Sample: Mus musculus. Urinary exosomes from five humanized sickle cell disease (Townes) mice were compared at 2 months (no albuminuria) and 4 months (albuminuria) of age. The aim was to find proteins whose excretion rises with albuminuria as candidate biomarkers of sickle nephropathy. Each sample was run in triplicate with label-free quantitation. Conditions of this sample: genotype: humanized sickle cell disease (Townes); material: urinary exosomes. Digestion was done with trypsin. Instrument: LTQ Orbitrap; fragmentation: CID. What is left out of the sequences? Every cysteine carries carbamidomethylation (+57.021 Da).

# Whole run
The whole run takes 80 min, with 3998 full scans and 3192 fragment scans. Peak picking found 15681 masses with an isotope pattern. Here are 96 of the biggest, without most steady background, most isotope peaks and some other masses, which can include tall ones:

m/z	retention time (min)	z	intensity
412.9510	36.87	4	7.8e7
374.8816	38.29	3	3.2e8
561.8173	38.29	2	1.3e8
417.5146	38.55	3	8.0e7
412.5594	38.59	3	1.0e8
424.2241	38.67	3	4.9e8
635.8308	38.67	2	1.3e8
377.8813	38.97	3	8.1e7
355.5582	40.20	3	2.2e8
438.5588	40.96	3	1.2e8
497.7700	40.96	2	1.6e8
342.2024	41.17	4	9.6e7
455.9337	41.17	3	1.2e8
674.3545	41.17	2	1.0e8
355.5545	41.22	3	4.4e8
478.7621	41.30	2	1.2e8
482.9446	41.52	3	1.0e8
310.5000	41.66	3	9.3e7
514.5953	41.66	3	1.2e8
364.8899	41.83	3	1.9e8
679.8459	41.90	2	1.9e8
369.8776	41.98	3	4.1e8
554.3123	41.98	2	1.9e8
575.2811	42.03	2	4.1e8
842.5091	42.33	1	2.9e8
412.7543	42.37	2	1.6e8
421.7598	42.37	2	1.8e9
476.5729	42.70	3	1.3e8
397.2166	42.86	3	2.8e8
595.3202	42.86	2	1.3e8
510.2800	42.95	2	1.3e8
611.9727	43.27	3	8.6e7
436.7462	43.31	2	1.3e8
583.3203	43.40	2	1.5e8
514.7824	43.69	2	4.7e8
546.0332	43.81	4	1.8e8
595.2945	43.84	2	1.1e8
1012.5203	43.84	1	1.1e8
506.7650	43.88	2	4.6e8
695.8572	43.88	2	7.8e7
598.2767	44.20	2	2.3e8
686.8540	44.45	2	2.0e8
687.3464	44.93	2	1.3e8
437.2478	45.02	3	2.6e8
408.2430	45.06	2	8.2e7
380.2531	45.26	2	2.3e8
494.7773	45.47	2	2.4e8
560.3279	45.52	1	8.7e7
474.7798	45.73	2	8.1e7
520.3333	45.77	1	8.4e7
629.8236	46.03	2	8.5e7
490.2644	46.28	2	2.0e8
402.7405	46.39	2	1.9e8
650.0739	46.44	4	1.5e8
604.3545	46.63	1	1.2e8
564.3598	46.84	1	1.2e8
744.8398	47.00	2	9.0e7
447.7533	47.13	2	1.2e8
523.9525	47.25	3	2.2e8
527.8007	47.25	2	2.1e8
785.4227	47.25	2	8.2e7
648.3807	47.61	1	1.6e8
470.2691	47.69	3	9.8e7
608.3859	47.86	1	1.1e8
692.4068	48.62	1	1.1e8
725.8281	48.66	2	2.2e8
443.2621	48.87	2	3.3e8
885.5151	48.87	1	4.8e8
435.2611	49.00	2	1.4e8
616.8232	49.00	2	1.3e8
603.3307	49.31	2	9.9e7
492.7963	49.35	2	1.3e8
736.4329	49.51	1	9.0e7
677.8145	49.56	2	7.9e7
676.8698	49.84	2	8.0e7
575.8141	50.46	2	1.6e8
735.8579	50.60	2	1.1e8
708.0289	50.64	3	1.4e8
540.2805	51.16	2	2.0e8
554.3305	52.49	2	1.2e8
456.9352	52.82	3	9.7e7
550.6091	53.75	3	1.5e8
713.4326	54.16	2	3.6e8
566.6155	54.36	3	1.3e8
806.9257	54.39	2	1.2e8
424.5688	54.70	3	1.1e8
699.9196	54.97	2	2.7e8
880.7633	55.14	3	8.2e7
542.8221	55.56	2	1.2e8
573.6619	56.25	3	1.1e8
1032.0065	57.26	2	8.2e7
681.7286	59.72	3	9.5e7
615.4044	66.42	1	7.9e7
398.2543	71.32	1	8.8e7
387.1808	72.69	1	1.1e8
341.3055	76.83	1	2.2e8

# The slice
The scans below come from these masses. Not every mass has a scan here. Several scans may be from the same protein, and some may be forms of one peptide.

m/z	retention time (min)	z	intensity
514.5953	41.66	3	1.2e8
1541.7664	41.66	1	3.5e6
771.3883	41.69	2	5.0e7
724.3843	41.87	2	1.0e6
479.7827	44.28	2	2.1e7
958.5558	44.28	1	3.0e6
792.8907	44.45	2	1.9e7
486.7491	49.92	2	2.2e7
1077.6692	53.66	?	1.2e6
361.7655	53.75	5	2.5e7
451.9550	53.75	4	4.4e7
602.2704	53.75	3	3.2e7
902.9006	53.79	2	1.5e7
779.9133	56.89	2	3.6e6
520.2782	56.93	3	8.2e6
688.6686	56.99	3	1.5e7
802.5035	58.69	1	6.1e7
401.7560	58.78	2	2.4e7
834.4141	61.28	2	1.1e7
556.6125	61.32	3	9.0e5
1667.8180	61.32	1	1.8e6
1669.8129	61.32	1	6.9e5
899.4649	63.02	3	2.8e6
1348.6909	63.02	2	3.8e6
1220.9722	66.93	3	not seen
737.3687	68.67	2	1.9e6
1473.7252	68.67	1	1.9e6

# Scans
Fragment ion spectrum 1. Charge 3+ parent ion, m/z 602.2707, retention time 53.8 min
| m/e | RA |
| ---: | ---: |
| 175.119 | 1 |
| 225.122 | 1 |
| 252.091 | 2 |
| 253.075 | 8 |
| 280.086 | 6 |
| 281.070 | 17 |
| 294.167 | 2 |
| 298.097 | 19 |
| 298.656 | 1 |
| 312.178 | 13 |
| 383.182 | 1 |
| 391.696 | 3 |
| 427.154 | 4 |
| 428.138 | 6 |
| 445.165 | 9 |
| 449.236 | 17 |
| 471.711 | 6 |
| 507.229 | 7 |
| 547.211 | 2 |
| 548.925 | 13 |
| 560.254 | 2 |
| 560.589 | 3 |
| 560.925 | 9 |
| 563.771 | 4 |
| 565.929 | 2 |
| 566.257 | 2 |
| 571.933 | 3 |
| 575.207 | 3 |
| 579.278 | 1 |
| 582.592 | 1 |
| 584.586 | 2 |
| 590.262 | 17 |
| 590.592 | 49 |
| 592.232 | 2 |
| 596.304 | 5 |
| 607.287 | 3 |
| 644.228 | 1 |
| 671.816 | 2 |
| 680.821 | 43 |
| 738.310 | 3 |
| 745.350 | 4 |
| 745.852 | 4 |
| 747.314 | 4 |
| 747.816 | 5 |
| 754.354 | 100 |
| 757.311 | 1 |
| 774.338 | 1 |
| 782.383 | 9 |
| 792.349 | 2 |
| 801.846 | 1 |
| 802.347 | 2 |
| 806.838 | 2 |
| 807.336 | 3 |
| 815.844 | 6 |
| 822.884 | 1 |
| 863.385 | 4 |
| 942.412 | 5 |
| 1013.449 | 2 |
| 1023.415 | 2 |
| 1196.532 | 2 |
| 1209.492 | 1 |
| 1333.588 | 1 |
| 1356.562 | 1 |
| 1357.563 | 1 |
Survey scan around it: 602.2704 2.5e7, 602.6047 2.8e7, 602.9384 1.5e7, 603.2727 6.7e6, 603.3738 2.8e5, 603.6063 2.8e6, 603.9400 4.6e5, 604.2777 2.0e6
Sequences that fit:
- CHFFSLACWFHHR [99%]
Source protein: Napsin-A (Napsa, O09043)
Fragment annotation: 175.12 (y1), 225.12 (y3++), 280.09 (b2-H2O), 294.17 (y2-H2O), 298.10 (b2), 298.66 (y4++), 312.18 (y2), 383.18 (y5-NH3++), 391.70 (y5++), 427.15 (b3-H2O), 445.17 (b3), 449.24 (y3), 471.71 (y6++), 507.23 (y7++), 548.93 (y12+++), 563.77 (y8++), 579.28 (y4-NH3), 592.23 (b4), 596.30 (y4), 607.29 (y9++), 671.82 (y10-H2O++), 680.82 (y10++), 738.31 (b11-H2O++), 745.35 (y11-H2O++), 745.85 (y11-H2O++ iso1), 747.31 (b11++), 747.82 (b11++ iso1), 754.35 (y11++), 774.34 (b6-H2O), 782.38 (y5), 792.35 (b6), 806.84 (b12-H2O++), 807.34 (b12-H2O++ iso1), 815.84 (b12++), 822.88 (y12++), 863.39 (b7), 942.41 (y6), 1013.45 (y7), 1023.42 (b8), 1196.53 (y9-NH3), 1209.49 (b9), 1356.56 (b10), 1357.56 (b10 iso1)

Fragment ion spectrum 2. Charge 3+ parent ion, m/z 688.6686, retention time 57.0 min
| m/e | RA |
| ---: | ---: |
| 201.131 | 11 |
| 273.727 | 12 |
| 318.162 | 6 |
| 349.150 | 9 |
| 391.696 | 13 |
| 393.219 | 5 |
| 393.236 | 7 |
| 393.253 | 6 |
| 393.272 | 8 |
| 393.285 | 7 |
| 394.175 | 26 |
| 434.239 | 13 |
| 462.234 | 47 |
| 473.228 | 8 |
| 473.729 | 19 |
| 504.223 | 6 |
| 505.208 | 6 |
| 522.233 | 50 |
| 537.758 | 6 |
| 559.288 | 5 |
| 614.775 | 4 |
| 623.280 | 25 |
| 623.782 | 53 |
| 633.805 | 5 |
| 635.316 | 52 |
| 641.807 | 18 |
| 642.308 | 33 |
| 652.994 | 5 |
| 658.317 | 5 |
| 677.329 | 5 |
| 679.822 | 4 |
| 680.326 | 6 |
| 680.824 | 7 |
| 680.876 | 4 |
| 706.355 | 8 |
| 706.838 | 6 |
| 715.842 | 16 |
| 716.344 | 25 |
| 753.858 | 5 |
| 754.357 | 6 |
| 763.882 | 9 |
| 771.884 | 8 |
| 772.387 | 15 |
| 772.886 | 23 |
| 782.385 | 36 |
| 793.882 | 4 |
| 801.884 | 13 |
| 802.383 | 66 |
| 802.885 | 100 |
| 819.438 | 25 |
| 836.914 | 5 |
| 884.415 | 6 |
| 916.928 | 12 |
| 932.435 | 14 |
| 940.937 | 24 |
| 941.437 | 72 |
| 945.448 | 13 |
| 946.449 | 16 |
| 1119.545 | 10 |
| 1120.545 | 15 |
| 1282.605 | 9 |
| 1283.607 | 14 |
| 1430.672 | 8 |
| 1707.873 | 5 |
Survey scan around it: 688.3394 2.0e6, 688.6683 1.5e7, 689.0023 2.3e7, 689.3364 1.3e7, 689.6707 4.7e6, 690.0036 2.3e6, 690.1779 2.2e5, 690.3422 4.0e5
Sequences that fit:
- AIGGYPFLN[Deamidated]GQYFIQCSK [90%]
- AIGGYPFLNGQ[Deamidated]YFIQCSK [10%]
Source protein: Napsin-A (Napsa, O09043)
Fragment annotation (best match): 318.16 (y5++), 349.15 (int GQY), 391.70 (y6++), 394.18 (y3), 434.24 (a5), 462.23 (b5), 473.23 (y7++), 504.22 (y4-H2O), 505.21 (y4-NH3), 522.23 (y4), 559.29 (b6), 623.28 (y10++), 635.32 (y5), 658.32 (int PFLN[Deamidated]GQ), 679.82 (y11++), 680.33 (y11++ iso1), 680.82 (y11++ iso2), 706.36 (b7), 782.39 (y6), 801.88 (y13++), 819.44 (b8), 945.45 (y7), 1119.55 (b11), 1282.61 (b12)

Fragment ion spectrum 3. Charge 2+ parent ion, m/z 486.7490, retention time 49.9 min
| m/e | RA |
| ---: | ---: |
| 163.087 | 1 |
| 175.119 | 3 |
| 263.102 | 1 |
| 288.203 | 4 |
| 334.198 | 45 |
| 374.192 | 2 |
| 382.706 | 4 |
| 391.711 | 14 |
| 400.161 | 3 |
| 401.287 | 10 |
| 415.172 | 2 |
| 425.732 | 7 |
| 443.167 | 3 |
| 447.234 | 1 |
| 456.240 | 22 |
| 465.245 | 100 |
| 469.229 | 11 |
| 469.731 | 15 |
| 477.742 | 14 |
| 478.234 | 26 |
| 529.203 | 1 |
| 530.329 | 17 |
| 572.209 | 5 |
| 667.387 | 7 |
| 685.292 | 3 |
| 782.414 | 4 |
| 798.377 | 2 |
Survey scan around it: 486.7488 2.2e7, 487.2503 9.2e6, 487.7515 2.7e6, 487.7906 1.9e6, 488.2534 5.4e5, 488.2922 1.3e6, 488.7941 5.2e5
Sequences that fit:
- [Carbamyl]-FDHLEIR [50%]
- [Carbamyl]-FDHELIR [35%]
Source protein: Neuropilin and tolloid-like protein 2 (Neto2, Q8BNJ6), if the peptide is right
Fragment annotation (best match): 163.09 (a1), 175.12 (y1), 288.20 (y2), 334.20 (y5++), 382.71 (y6-H2O++), 391.71 (y6++), 415.17 (a3), 443.17 (b3), 477.74 (parent-H2O++), 478.23 (parent-NH3++), 530.33 (y4), 667.39 (y5), 685.29 (b5), 782.41 (y6), 798.38 (b6)

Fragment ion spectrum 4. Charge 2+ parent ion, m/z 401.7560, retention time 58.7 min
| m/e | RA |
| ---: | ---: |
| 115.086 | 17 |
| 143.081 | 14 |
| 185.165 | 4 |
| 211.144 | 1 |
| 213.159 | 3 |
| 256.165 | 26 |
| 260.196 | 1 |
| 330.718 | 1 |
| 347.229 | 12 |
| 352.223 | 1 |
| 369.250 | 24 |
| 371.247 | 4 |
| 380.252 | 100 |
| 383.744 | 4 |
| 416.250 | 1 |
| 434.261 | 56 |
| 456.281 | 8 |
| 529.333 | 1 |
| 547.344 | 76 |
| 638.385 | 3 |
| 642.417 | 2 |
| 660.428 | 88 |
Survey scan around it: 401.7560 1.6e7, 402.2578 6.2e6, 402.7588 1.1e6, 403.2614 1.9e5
Sequences that fit:
- [Carbamyl]-VLLSSLK [85%]
Source protein: Pro-epidermal growth factor (Egf, P01132) (or a close relative)
Fragment annotation: 115.09 (a1), 143.08 (b1), 256.17 (b2), 260.20 (y2), 330.72 (y6++), 347.23 (y3), 369.25 (b3), 416.25 (y4-H2O), 434.26 (y4), 456.28 (b4), 529.33 (y5-H2O), 547.34 (y5), 638.39 (b6-H2O), 642.42 (y6-H2O), 660.43 (y6)

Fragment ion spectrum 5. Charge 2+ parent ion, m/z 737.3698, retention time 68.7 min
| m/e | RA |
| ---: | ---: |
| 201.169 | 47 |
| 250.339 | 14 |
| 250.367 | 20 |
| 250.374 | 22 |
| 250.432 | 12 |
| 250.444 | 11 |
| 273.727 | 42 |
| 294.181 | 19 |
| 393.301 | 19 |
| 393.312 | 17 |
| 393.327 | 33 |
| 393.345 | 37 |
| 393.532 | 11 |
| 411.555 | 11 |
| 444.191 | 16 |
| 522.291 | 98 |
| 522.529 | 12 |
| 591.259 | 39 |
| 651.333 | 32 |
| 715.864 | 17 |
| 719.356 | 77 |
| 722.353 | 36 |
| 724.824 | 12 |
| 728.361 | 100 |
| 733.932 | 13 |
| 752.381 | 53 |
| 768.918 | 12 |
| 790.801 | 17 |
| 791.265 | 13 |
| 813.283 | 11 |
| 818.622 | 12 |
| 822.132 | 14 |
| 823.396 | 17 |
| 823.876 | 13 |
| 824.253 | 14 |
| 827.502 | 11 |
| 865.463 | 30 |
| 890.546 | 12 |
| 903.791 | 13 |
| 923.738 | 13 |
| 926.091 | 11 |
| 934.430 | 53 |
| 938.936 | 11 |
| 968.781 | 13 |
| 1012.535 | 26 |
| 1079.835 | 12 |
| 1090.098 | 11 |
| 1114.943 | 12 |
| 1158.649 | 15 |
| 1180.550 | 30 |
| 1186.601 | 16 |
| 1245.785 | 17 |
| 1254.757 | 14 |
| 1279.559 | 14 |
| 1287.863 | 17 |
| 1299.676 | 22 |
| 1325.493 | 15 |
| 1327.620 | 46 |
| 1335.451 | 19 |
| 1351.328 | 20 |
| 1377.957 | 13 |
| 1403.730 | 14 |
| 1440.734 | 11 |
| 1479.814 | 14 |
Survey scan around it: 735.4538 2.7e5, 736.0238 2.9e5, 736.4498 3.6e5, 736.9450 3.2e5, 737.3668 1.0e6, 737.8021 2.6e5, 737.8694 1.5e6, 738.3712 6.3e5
Sequences that fit:
- [Carbamyl]-MLSSFLTEDLFK [90%]
Source protein: Aminopeptidase N (Anpep, P97449)
Fragment annotation: 294.18 (y2), 444.19 (b4-H2O), 522.29 (y4), 591.26 (b5-H2O), 651.33 (y5), 722.35 (b6), 728.36 (parent-H2O++), 752.38 (y6), 823.40 (b7), 865.46 (y7), 934.43 (b8-H2O), 1012.54 (y8), 1180.55 (b10), 1186.60 (y10), 1299.68 (y11), 1327.62 (b11)

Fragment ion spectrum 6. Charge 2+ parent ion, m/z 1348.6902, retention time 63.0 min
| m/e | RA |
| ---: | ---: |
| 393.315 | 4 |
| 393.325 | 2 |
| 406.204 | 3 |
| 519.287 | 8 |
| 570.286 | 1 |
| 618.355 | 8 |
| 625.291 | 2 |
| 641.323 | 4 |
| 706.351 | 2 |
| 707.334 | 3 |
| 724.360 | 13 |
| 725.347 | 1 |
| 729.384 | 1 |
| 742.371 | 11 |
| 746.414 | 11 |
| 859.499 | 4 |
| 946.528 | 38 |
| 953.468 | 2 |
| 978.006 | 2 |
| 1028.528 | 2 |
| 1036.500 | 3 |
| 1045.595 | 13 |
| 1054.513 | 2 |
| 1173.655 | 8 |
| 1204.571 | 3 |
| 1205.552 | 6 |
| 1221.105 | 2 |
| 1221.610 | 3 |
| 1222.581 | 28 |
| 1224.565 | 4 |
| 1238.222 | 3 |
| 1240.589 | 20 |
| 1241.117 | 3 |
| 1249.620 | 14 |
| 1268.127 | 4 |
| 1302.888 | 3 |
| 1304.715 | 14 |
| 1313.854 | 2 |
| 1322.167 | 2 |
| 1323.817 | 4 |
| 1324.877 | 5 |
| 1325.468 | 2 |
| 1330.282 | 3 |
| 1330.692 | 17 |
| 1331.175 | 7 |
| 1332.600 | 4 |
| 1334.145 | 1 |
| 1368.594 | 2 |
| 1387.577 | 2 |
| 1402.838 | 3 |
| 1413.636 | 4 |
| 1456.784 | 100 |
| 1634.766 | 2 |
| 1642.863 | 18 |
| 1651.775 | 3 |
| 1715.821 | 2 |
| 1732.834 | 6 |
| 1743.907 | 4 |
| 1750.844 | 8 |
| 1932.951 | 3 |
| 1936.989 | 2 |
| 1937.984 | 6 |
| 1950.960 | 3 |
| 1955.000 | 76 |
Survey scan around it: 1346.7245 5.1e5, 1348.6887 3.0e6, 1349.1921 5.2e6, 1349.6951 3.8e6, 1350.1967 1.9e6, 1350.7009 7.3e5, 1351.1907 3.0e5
Sequences that fit:
- VVGGQEATPNTWPWQVSLQVLSSGR [99%]
Source protein: Chymotrypsin-like elastase family member 2A (Cela2a, P05208)
Fragment annotation: 406.20 (y4), 519.29 (y5), 570.29 (b6), 618.36 (y6), 641.32 (b7), 724.36 (b8-H2O), 725.35 (b8-NH3), 729.38 (y7-NH3), 742.37 (b8), 746.41 (y7), 859.50 (y8), 946.53 (y9), 953.47 (b10), 978.01 (y17++), 1028.53 (y18++), 1036.50 (b11-H2O), 1045.60 (y10), 1054.51 (b11), 1173.66 (y11), 1221.11 (y22++), 1221.61 (y22++ iso1), 1222.58 (b12-H2O), 1240.59 (b12), 1241.12 (y23-NH3++), 1249.62 (y23++), 1456.78 (y13), 1634.77 (b15-NH3), 1642.86 (y14), 1651.78 (b15), 1732.83 (b16-H2O), 1743.91 (y15), 1750.84 (b16), 1932.95 (b18-H2O), 1936.99 (y17-H2O), 1937.98 (y17-NH3), 1950.96 (b18), 1955.00 (y17)

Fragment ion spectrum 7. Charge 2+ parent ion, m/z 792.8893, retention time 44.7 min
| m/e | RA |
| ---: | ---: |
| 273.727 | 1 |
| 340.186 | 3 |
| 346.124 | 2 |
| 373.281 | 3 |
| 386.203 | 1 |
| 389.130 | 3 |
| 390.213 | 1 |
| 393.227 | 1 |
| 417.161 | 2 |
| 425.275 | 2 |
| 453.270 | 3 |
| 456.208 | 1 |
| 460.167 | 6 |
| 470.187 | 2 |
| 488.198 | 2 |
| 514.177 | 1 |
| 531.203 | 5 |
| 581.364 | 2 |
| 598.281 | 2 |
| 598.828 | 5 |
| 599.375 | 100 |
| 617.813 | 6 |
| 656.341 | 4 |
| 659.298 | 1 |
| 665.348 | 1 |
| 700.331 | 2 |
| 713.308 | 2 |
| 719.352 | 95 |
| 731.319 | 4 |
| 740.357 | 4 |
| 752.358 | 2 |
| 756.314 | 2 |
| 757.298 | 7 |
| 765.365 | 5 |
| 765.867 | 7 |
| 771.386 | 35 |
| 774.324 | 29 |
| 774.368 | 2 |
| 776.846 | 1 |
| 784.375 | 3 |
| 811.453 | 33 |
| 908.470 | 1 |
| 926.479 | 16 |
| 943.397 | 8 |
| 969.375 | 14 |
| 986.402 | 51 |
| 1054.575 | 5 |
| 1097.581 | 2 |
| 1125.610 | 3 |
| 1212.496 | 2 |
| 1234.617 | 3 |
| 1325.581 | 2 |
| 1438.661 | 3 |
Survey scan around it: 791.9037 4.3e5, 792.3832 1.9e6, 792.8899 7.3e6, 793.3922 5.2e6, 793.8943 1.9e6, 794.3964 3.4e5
Sequences that fit:
- [Carbamyl]-TEDAAKDPDPELLK [70%]
Source protein: Pro-epidermal growth factor (Egf, P01132), if the peptide is right
Fragment annotation: 340.19 (int PEL), 373.28 (y3), 386.20 (int DAAK), 389.13 (b3), 453.27 (int PELL), 456.21 (int KDPD), 460.17 (b4), 531.20 (b5), 581.36 (y5-H2O), 598.83 (y11++), 599.38 (y5), 656.34 (y12++), 659.30 (b6), 665.35 (int PDPELL), 756.31 (b7-H2O), 757.30 (b7-NH3), 774.32 (b7), 784.38 (parent-NH3++), 811.45 (y7), 908.47 (y8-H2O), 926.48 (y8), 969.38 (b9-NH3), 986.40 (b9), 1054.58 (y9), 1125.61 (y10), 1212.50 (b11), 1325.58 (b12), 1438.66 (b13)

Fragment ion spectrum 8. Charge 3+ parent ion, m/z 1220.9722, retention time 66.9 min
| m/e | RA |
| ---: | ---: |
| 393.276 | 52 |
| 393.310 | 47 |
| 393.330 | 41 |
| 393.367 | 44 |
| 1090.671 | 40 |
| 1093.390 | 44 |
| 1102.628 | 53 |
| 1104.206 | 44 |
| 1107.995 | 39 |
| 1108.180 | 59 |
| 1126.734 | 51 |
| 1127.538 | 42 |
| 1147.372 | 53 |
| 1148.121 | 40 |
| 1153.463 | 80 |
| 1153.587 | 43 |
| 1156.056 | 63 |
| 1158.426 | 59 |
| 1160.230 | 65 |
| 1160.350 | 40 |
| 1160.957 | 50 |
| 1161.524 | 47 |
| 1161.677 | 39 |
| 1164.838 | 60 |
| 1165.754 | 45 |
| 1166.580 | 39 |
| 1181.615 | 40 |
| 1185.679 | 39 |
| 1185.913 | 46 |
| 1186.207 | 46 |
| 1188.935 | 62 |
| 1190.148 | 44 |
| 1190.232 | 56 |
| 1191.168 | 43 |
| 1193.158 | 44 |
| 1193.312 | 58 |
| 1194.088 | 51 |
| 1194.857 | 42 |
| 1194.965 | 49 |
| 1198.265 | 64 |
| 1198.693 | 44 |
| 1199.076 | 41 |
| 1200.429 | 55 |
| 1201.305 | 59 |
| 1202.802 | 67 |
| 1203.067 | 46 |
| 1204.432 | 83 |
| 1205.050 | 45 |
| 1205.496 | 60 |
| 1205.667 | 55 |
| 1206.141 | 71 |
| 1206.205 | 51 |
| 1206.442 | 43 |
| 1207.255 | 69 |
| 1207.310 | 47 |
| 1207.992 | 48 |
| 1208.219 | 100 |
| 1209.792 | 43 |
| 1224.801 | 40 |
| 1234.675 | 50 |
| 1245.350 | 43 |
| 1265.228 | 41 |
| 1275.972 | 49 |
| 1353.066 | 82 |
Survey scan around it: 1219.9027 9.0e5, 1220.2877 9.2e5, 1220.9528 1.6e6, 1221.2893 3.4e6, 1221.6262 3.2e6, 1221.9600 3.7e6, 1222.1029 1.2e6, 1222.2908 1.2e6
Sequences that fit: no confident match

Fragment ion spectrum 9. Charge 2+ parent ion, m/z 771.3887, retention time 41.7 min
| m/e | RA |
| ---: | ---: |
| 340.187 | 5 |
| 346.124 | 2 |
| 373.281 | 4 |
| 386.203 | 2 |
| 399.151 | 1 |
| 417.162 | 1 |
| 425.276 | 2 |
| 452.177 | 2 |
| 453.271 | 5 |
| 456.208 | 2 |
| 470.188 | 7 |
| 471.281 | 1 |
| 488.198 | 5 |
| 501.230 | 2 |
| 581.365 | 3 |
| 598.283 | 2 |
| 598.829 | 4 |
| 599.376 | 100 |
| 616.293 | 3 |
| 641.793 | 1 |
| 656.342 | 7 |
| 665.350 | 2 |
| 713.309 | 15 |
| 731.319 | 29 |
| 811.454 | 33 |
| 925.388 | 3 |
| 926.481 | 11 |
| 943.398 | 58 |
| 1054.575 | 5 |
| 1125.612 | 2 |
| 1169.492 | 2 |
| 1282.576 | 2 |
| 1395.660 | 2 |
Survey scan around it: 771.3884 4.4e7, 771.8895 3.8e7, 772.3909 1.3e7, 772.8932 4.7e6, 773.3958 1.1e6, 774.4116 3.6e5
Sequences that fit:
- TEDAAKDPDPELLK [99%]
Source protein: Pro-epidermal growth factor (Egf, P01132)
Fragment annotation: 340.19 (int PEL), 346.12 (b3), 373.28 (y3), 386.20 (int DAAK), 399.15 (b4-H2O), 417.16 (b4), 453.27 (int PELL), 456.21 (int KDPD), 470.19 (b5-H2O), 488.20 (b5), 581.37 (y5-H2O), 598.28 (b6-H2O), 598.83 (y11++), 599.38 (y5), 616.29 (b6), 641.79 (b12++), 656.34 (y12++), 665.35 (int PDPELL), 713.31 (b7-H2O), 731.32 (b7), 811.45 (y7), 925.39 (b9-H2O), 926.48 (y8), 943.40 (b9), 1054.58 (y9), 1125.61 (y10), 1169.49 (b11), 1282.58 (b12), 1395.66 (b13)

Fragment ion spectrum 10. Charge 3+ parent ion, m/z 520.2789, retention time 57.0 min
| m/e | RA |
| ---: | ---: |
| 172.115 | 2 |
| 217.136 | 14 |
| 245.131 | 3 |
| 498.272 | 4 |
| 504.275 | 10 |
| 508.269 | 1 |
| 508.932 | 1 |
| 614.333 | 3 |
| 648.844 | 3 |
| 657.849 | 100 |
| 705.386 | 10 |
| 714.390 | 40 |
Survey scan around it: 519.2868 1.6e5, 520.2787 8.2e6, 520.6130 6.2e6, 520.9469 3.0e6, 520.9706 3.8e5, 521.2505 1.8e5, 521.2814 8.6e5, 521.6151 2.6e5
Sequences that fit:
- MLSSFLTEDLFKK [90%]
Source protein: Aminopeptidase N (Anpep, P97449)
Fragment annotation: 217.14 (a2), 245.13 (b2), 614.33 (y10++), 648.84 (y11-H2O++), 657.85 (y11++), 705.39 (y12-H2O++), 714.39 (y12++)

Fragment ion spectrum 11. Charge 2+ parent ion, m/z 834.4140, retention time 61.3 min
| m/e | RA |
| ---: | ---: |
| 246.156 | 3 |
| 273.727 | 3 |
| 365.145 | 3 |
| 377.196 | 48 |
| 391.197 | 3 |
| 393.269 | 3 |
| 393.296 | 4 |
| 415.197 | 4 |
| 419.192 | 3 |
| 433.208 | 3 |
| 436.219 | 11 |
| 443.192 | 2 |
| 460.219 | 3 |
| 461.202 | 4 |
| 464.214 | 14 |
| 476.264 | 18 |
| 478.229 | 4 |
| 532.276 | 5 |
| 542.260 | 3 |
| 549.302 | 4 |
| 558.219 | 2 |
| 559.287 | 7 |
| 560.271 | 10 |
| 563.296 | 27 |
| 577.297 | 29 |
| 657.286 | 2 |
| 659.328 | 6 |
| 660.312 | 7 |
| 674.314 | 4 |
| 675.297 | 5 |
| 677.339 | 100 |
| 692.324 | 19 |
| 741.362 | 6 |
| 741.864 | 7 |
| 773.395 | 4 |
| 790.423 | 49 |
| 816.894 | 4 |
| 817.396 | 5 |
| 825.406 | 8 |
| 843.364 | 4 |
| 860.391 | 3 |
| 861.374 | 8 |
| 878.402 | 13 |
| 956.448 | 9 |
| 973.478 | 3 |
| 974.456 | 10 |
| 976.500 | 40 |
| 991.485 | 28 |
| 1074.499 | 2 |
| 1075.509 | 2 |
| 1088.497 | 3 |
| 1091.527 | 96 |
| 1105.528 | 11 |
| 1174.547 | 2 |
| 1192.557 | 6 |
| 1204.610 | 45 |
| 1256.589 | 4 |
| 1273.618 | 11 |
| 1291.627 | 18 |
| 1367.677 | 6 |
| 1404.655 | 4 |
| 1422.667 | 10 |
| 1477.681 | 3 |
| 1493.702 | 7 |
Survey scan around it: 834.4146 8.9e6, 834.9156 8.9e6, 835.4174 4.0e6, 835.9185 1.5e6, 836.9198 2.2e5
Sequences that fit:
- VSNYIDWINSVMAR [99%]
Source protein: Chymotrypsin-like elastase family member 2A (Cela2a, P05208)
Fragment annotation: 246.16 (y2), 365.15 (int SNY), 377.20 (y3), 391.20 (int NYI), 415.20 (int IDW), 436.22 (a4), 464.21 (b4), 476.26 (y4), 478.23 (int SNYI), 549.30 (a5), 559.29 (b5-H2O), 560.27 (b5-NH3), 563.30 (y5), 577.30 (b5), 659.33 (y6-H2O), 660.31 (y6-NH3), 674.31 (b6-H2O), 675.30 (b6-NH3), 677.34 (y6), 692.32 (b6), 741.36 (y12++), 741.86 (y12++ iso1), 773.40 (y7-NH3), 790.42 (y7), 825.41 (parent-H2O++), 860.39 (b7-H2O), 861.37 (b7-NH3), 878.40 (b7), 973.48 (b8-H2O), 974.46 (b8-NH3), 976.50 (y8), 991.49 (b8), 1074.50 (y9-NH3), 1075.51 (y9-NH3 iso1), 1088.50 (b9-NH3), 1091.53 (y9), 1105.53 (b9), 1174.55 (b10-H2O), 1192.56 (b10), 1204.61 (y10), 1273.62 (b11-H2O), 1291.63 (b11), 1367.68 (y11), 1404.66 (b12-H2O), 1422.67 (b12), 1493.70 (b13)

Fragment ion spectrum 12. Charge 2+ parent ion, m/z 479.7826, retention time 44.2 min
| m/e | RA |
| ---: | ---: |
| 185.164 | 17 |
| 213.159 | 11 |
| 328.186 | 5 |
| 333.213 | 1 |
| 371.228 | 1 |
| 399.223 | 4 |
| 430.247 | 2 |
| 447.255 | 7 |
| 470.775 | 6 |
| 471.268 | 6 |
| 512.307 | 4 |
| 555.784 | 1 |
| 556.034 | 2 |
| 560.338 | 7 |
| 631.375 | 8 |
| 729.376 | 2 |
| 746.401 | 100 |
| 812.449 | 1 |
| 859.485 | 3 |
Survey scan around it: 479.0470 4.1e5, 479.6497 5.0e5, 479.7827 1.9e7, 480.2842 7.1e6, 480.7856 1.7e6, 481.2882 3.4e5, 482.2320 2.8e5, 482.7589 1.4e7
Sequences that fit:
- VLDALNSVK [99%]
Source protein: Carbonic anhydrase 1 (Ca1, P13634)
Fragment annotation: 185.16 (a2), 213.16 (b2), 328.19 (b3), 333.21 (y3), 371.23 (a4), 399.22 (b4), 430.25 (y8++), 447.26 (y4), 470.78 (parent-H2O++), 471.27 (parent-NH3++), 512.31 (b5), 560.34 (y5), 631.38 (y6), 729.38 (y7-NH3), 746.40 (y7), 812.45 (b8), 859.49 (y8)

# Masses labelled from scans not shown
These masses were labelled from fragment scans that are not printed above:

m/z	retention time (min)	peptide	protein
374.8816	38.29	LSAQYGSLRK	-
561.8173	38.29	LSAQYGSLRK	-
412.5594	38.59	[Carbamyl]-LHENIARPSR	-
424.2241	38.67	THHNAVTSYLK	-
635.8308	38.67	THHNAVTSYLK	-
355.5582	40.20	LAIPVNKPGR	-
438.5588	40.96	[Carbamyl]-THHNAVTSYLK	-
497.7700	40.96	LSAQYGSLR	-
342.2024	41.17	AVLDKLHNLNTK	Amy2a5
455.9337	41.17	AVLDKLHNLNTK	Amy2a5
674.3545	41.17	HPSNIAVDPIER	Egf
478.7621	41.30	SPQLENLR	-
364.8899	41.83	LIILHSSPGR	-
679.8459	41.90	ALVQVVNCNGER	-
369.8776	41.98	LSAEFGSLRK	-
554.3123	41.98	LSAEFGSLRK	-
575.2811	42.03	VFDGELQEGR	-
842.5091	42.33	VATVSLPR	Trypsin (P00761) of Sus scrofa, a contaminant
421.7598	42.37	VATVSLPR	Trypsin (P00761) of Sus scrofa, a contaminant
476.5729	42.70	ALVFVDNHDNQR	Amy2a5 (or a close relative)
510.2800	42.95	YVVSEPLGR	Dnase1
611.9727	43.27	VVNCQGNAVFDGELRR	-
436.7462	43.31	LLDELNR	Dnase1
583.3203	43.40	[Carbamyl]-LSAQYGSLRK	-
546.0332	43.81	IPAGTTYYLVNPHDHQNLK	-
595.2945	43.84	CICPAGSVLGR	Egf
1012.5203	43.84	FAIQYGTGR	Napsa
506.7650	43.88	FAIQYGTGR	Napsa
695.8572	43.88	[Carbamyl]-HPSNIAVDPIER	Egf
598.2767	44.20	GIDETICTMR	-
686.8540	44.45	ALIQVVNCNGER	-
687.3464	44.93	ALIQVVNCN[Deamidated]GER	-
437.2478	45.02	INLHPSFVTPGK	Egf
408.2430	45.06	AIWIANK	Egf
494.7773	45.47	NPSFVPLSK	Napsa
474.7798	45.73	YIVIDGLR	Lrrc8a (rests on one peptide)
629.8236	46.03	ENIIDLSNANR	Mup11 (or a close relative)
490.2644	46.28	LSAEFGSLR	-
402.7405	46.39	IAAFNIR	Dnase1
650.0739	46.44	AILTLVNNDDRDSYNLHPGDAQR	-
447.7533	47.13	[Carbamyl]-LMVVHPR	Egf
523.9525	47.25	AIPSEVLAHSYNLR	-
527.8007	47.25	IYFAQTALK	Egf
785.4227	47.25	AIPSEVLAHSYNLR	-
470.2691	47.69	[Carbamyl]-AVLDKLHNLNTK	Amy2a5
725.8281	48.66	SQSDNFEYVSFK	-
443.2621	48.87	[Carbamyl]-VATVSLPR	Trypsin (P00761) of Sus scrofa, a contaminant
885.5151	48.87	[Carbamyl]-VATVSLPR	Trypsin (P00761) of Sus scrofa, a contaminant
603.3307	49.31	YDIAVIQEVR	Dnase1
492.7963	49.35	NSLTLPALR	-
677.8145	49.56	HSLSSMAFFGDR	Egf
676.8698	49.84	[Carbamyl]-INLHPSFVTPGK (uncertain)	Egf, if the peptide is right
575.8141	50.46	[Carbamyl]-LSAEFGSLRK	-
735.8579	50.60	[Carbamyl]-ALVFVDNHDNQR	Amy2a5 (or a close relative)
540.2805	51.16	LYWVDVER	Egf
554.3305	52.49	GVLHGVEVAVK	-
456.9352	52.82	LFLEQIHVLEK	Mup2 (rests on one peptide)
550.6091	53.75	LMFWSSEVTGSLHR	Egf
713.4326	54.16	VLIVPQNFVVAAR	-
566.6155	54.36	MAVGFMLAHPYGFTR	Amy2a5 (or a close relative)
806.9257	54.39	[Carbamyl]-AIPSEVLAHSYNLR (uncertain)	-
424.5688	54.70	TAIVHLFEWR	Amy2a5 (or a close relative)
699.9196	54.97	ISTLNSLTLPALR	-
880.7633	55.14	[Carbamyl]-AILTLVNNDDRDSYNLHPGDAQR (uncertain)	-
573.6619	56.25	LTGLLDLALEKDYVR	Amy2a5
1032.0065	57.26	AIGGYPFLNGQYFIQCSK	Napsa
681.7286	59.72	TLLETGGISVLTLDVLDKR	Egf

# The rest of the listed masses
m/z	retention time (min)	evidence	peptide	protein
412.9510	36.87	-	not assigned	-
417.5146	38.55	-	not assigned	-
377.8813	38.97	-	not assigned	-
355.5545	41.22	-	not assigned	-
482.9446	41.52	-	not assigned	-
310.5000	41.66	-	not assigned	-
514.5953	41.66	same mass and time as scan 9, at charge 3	TEDAAKDPDPELLK	Egf
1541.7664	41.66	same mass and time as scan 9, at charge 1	TEDAAKDPDPELLK	Egf
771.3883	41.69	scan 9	TEDAAKDPDPELLK	Egf
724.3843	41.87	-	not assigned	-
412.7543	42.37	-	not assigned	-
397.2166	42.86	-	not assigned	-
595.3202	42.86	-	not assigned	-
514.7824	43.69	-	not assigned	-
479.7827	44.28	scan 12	VLDALNSVK	Ca1
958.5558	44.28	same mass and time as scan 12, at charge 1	VLDALNSVK	Ca1
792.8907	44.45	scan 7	[Carbamyl]-TEDAAKDPDPELLK (uncertain)	Egf, if the peptide is right
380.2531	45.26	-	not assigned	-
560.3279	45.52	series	likely a PEG-type polymer or detergent, one of a series with steps of C2H4O	-
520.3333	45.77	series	likely a PEG-type polymer or detergent, one of a series with steps of C2H4O	-
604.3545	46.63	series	likely a PEG-type polymer or detergent, one of a series with steps of C2H4O	-
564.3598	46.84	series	likely a PEG-type polymer or detergent, one of a series with steps of C2H4O	-
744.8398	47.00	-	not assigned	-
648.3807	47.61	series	likely a PEG-type polymer or detergent, one of a series with steps of C2H4O	-
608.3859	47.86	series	likely a PEG-type polymer or detergent, one of a series with steps of C2H4O	-
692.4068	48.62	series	likely a PEG-type polymer or detergent, one of a series with steps of C2H4O	-
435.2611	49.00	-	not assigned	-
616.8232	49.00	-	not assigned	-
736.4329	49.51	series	likely a PEG-type polymer or detergent, one of a series with steps of C2H4O	-
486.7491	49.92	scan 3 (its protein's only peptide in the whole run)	[Carbamyl]-FDHLEIR (uncertain)	Neto2, if the peptide is right (rests on one peptide)
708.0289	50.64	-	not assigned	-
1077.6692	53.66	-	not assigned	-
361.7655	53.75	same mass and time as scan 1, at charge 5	CHFFSLACWFHHR	Napsa
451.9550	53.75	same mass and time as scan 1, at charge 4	CHFFSLACWFHHR	Napsa
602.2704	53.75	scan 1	CHFFSLACWFHHR	Napsa
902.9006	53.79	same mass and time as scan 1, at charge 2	CHFFSLACWFHHR	Napsa
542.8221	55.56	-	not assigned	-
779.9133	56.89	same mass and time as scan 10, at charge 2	MLSSFLTEDLFKK	Anpep
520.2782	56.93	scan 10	MLSSFLTEDLFKK	Anpep
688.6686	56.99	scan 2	AIGGYPFLN[Deamidated]GQYFIQCSK (site uncertain)	Napsa
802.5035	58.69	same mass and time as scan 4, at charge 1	[Carbamyl]-VLLSSLK	Egf (or a close relative)
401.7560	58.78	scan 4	[Carbamyl]-VLLSSLK	Egf (or a close relative)
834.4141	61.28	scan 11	VSNYIDWINSVMAR	Cela2a
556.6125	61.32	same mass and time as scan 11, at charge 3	VSNYIDWINSVMAR	Cela2a
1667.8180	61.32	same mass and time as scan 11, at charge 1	VSNYIDWINSVMAR	Cela2a
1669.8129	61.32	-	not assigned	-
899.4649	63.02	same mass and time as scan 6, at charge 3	VVGGQEATPNTWPWQVSLQVLSSGR	Cela2a
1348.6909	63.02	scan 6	VVGGQEATPNTWPWQVSLQVLSSGR	Cela2a
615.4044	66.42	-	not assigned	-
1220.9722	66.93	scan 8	not assigned	-
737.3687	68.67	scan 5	[Carbamyl]-MLSSFLTEDLFK	Anpep
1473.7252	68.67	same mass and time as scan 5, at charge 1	[Carbamyl]-MLSSFLTEDLFK	Anpep
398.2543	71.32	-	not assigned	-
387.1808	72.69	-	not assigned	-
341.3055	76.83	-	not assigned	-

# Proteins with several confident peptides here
- Scans 1 and 2: 2 peptides of Napsin-A (Napsa, O09043). These scans cover residues 104-116 and 297-314 of its 419 residues.
- Scans 4 and 9: 2 peptides of Pro-epidermal growth factor (Egf, P01132). These scans cover residues 159-165 and 312-325 of its 1217 residues. 1 of the peptides could also come from a close relative. Scan 7 may belong here too.
- Scans 5 and 10: 2 peptides of Aminopeptidase N (Anpep, P97449). These scans cover residues 485-497 of its 966 residues.
- Scans 6 and 11: 2 peptides of Chymotrypsin-like elastase family member 2A (Cela2a, P05208). These scans cover residues 31-55 and 257-270 of its 271 residues.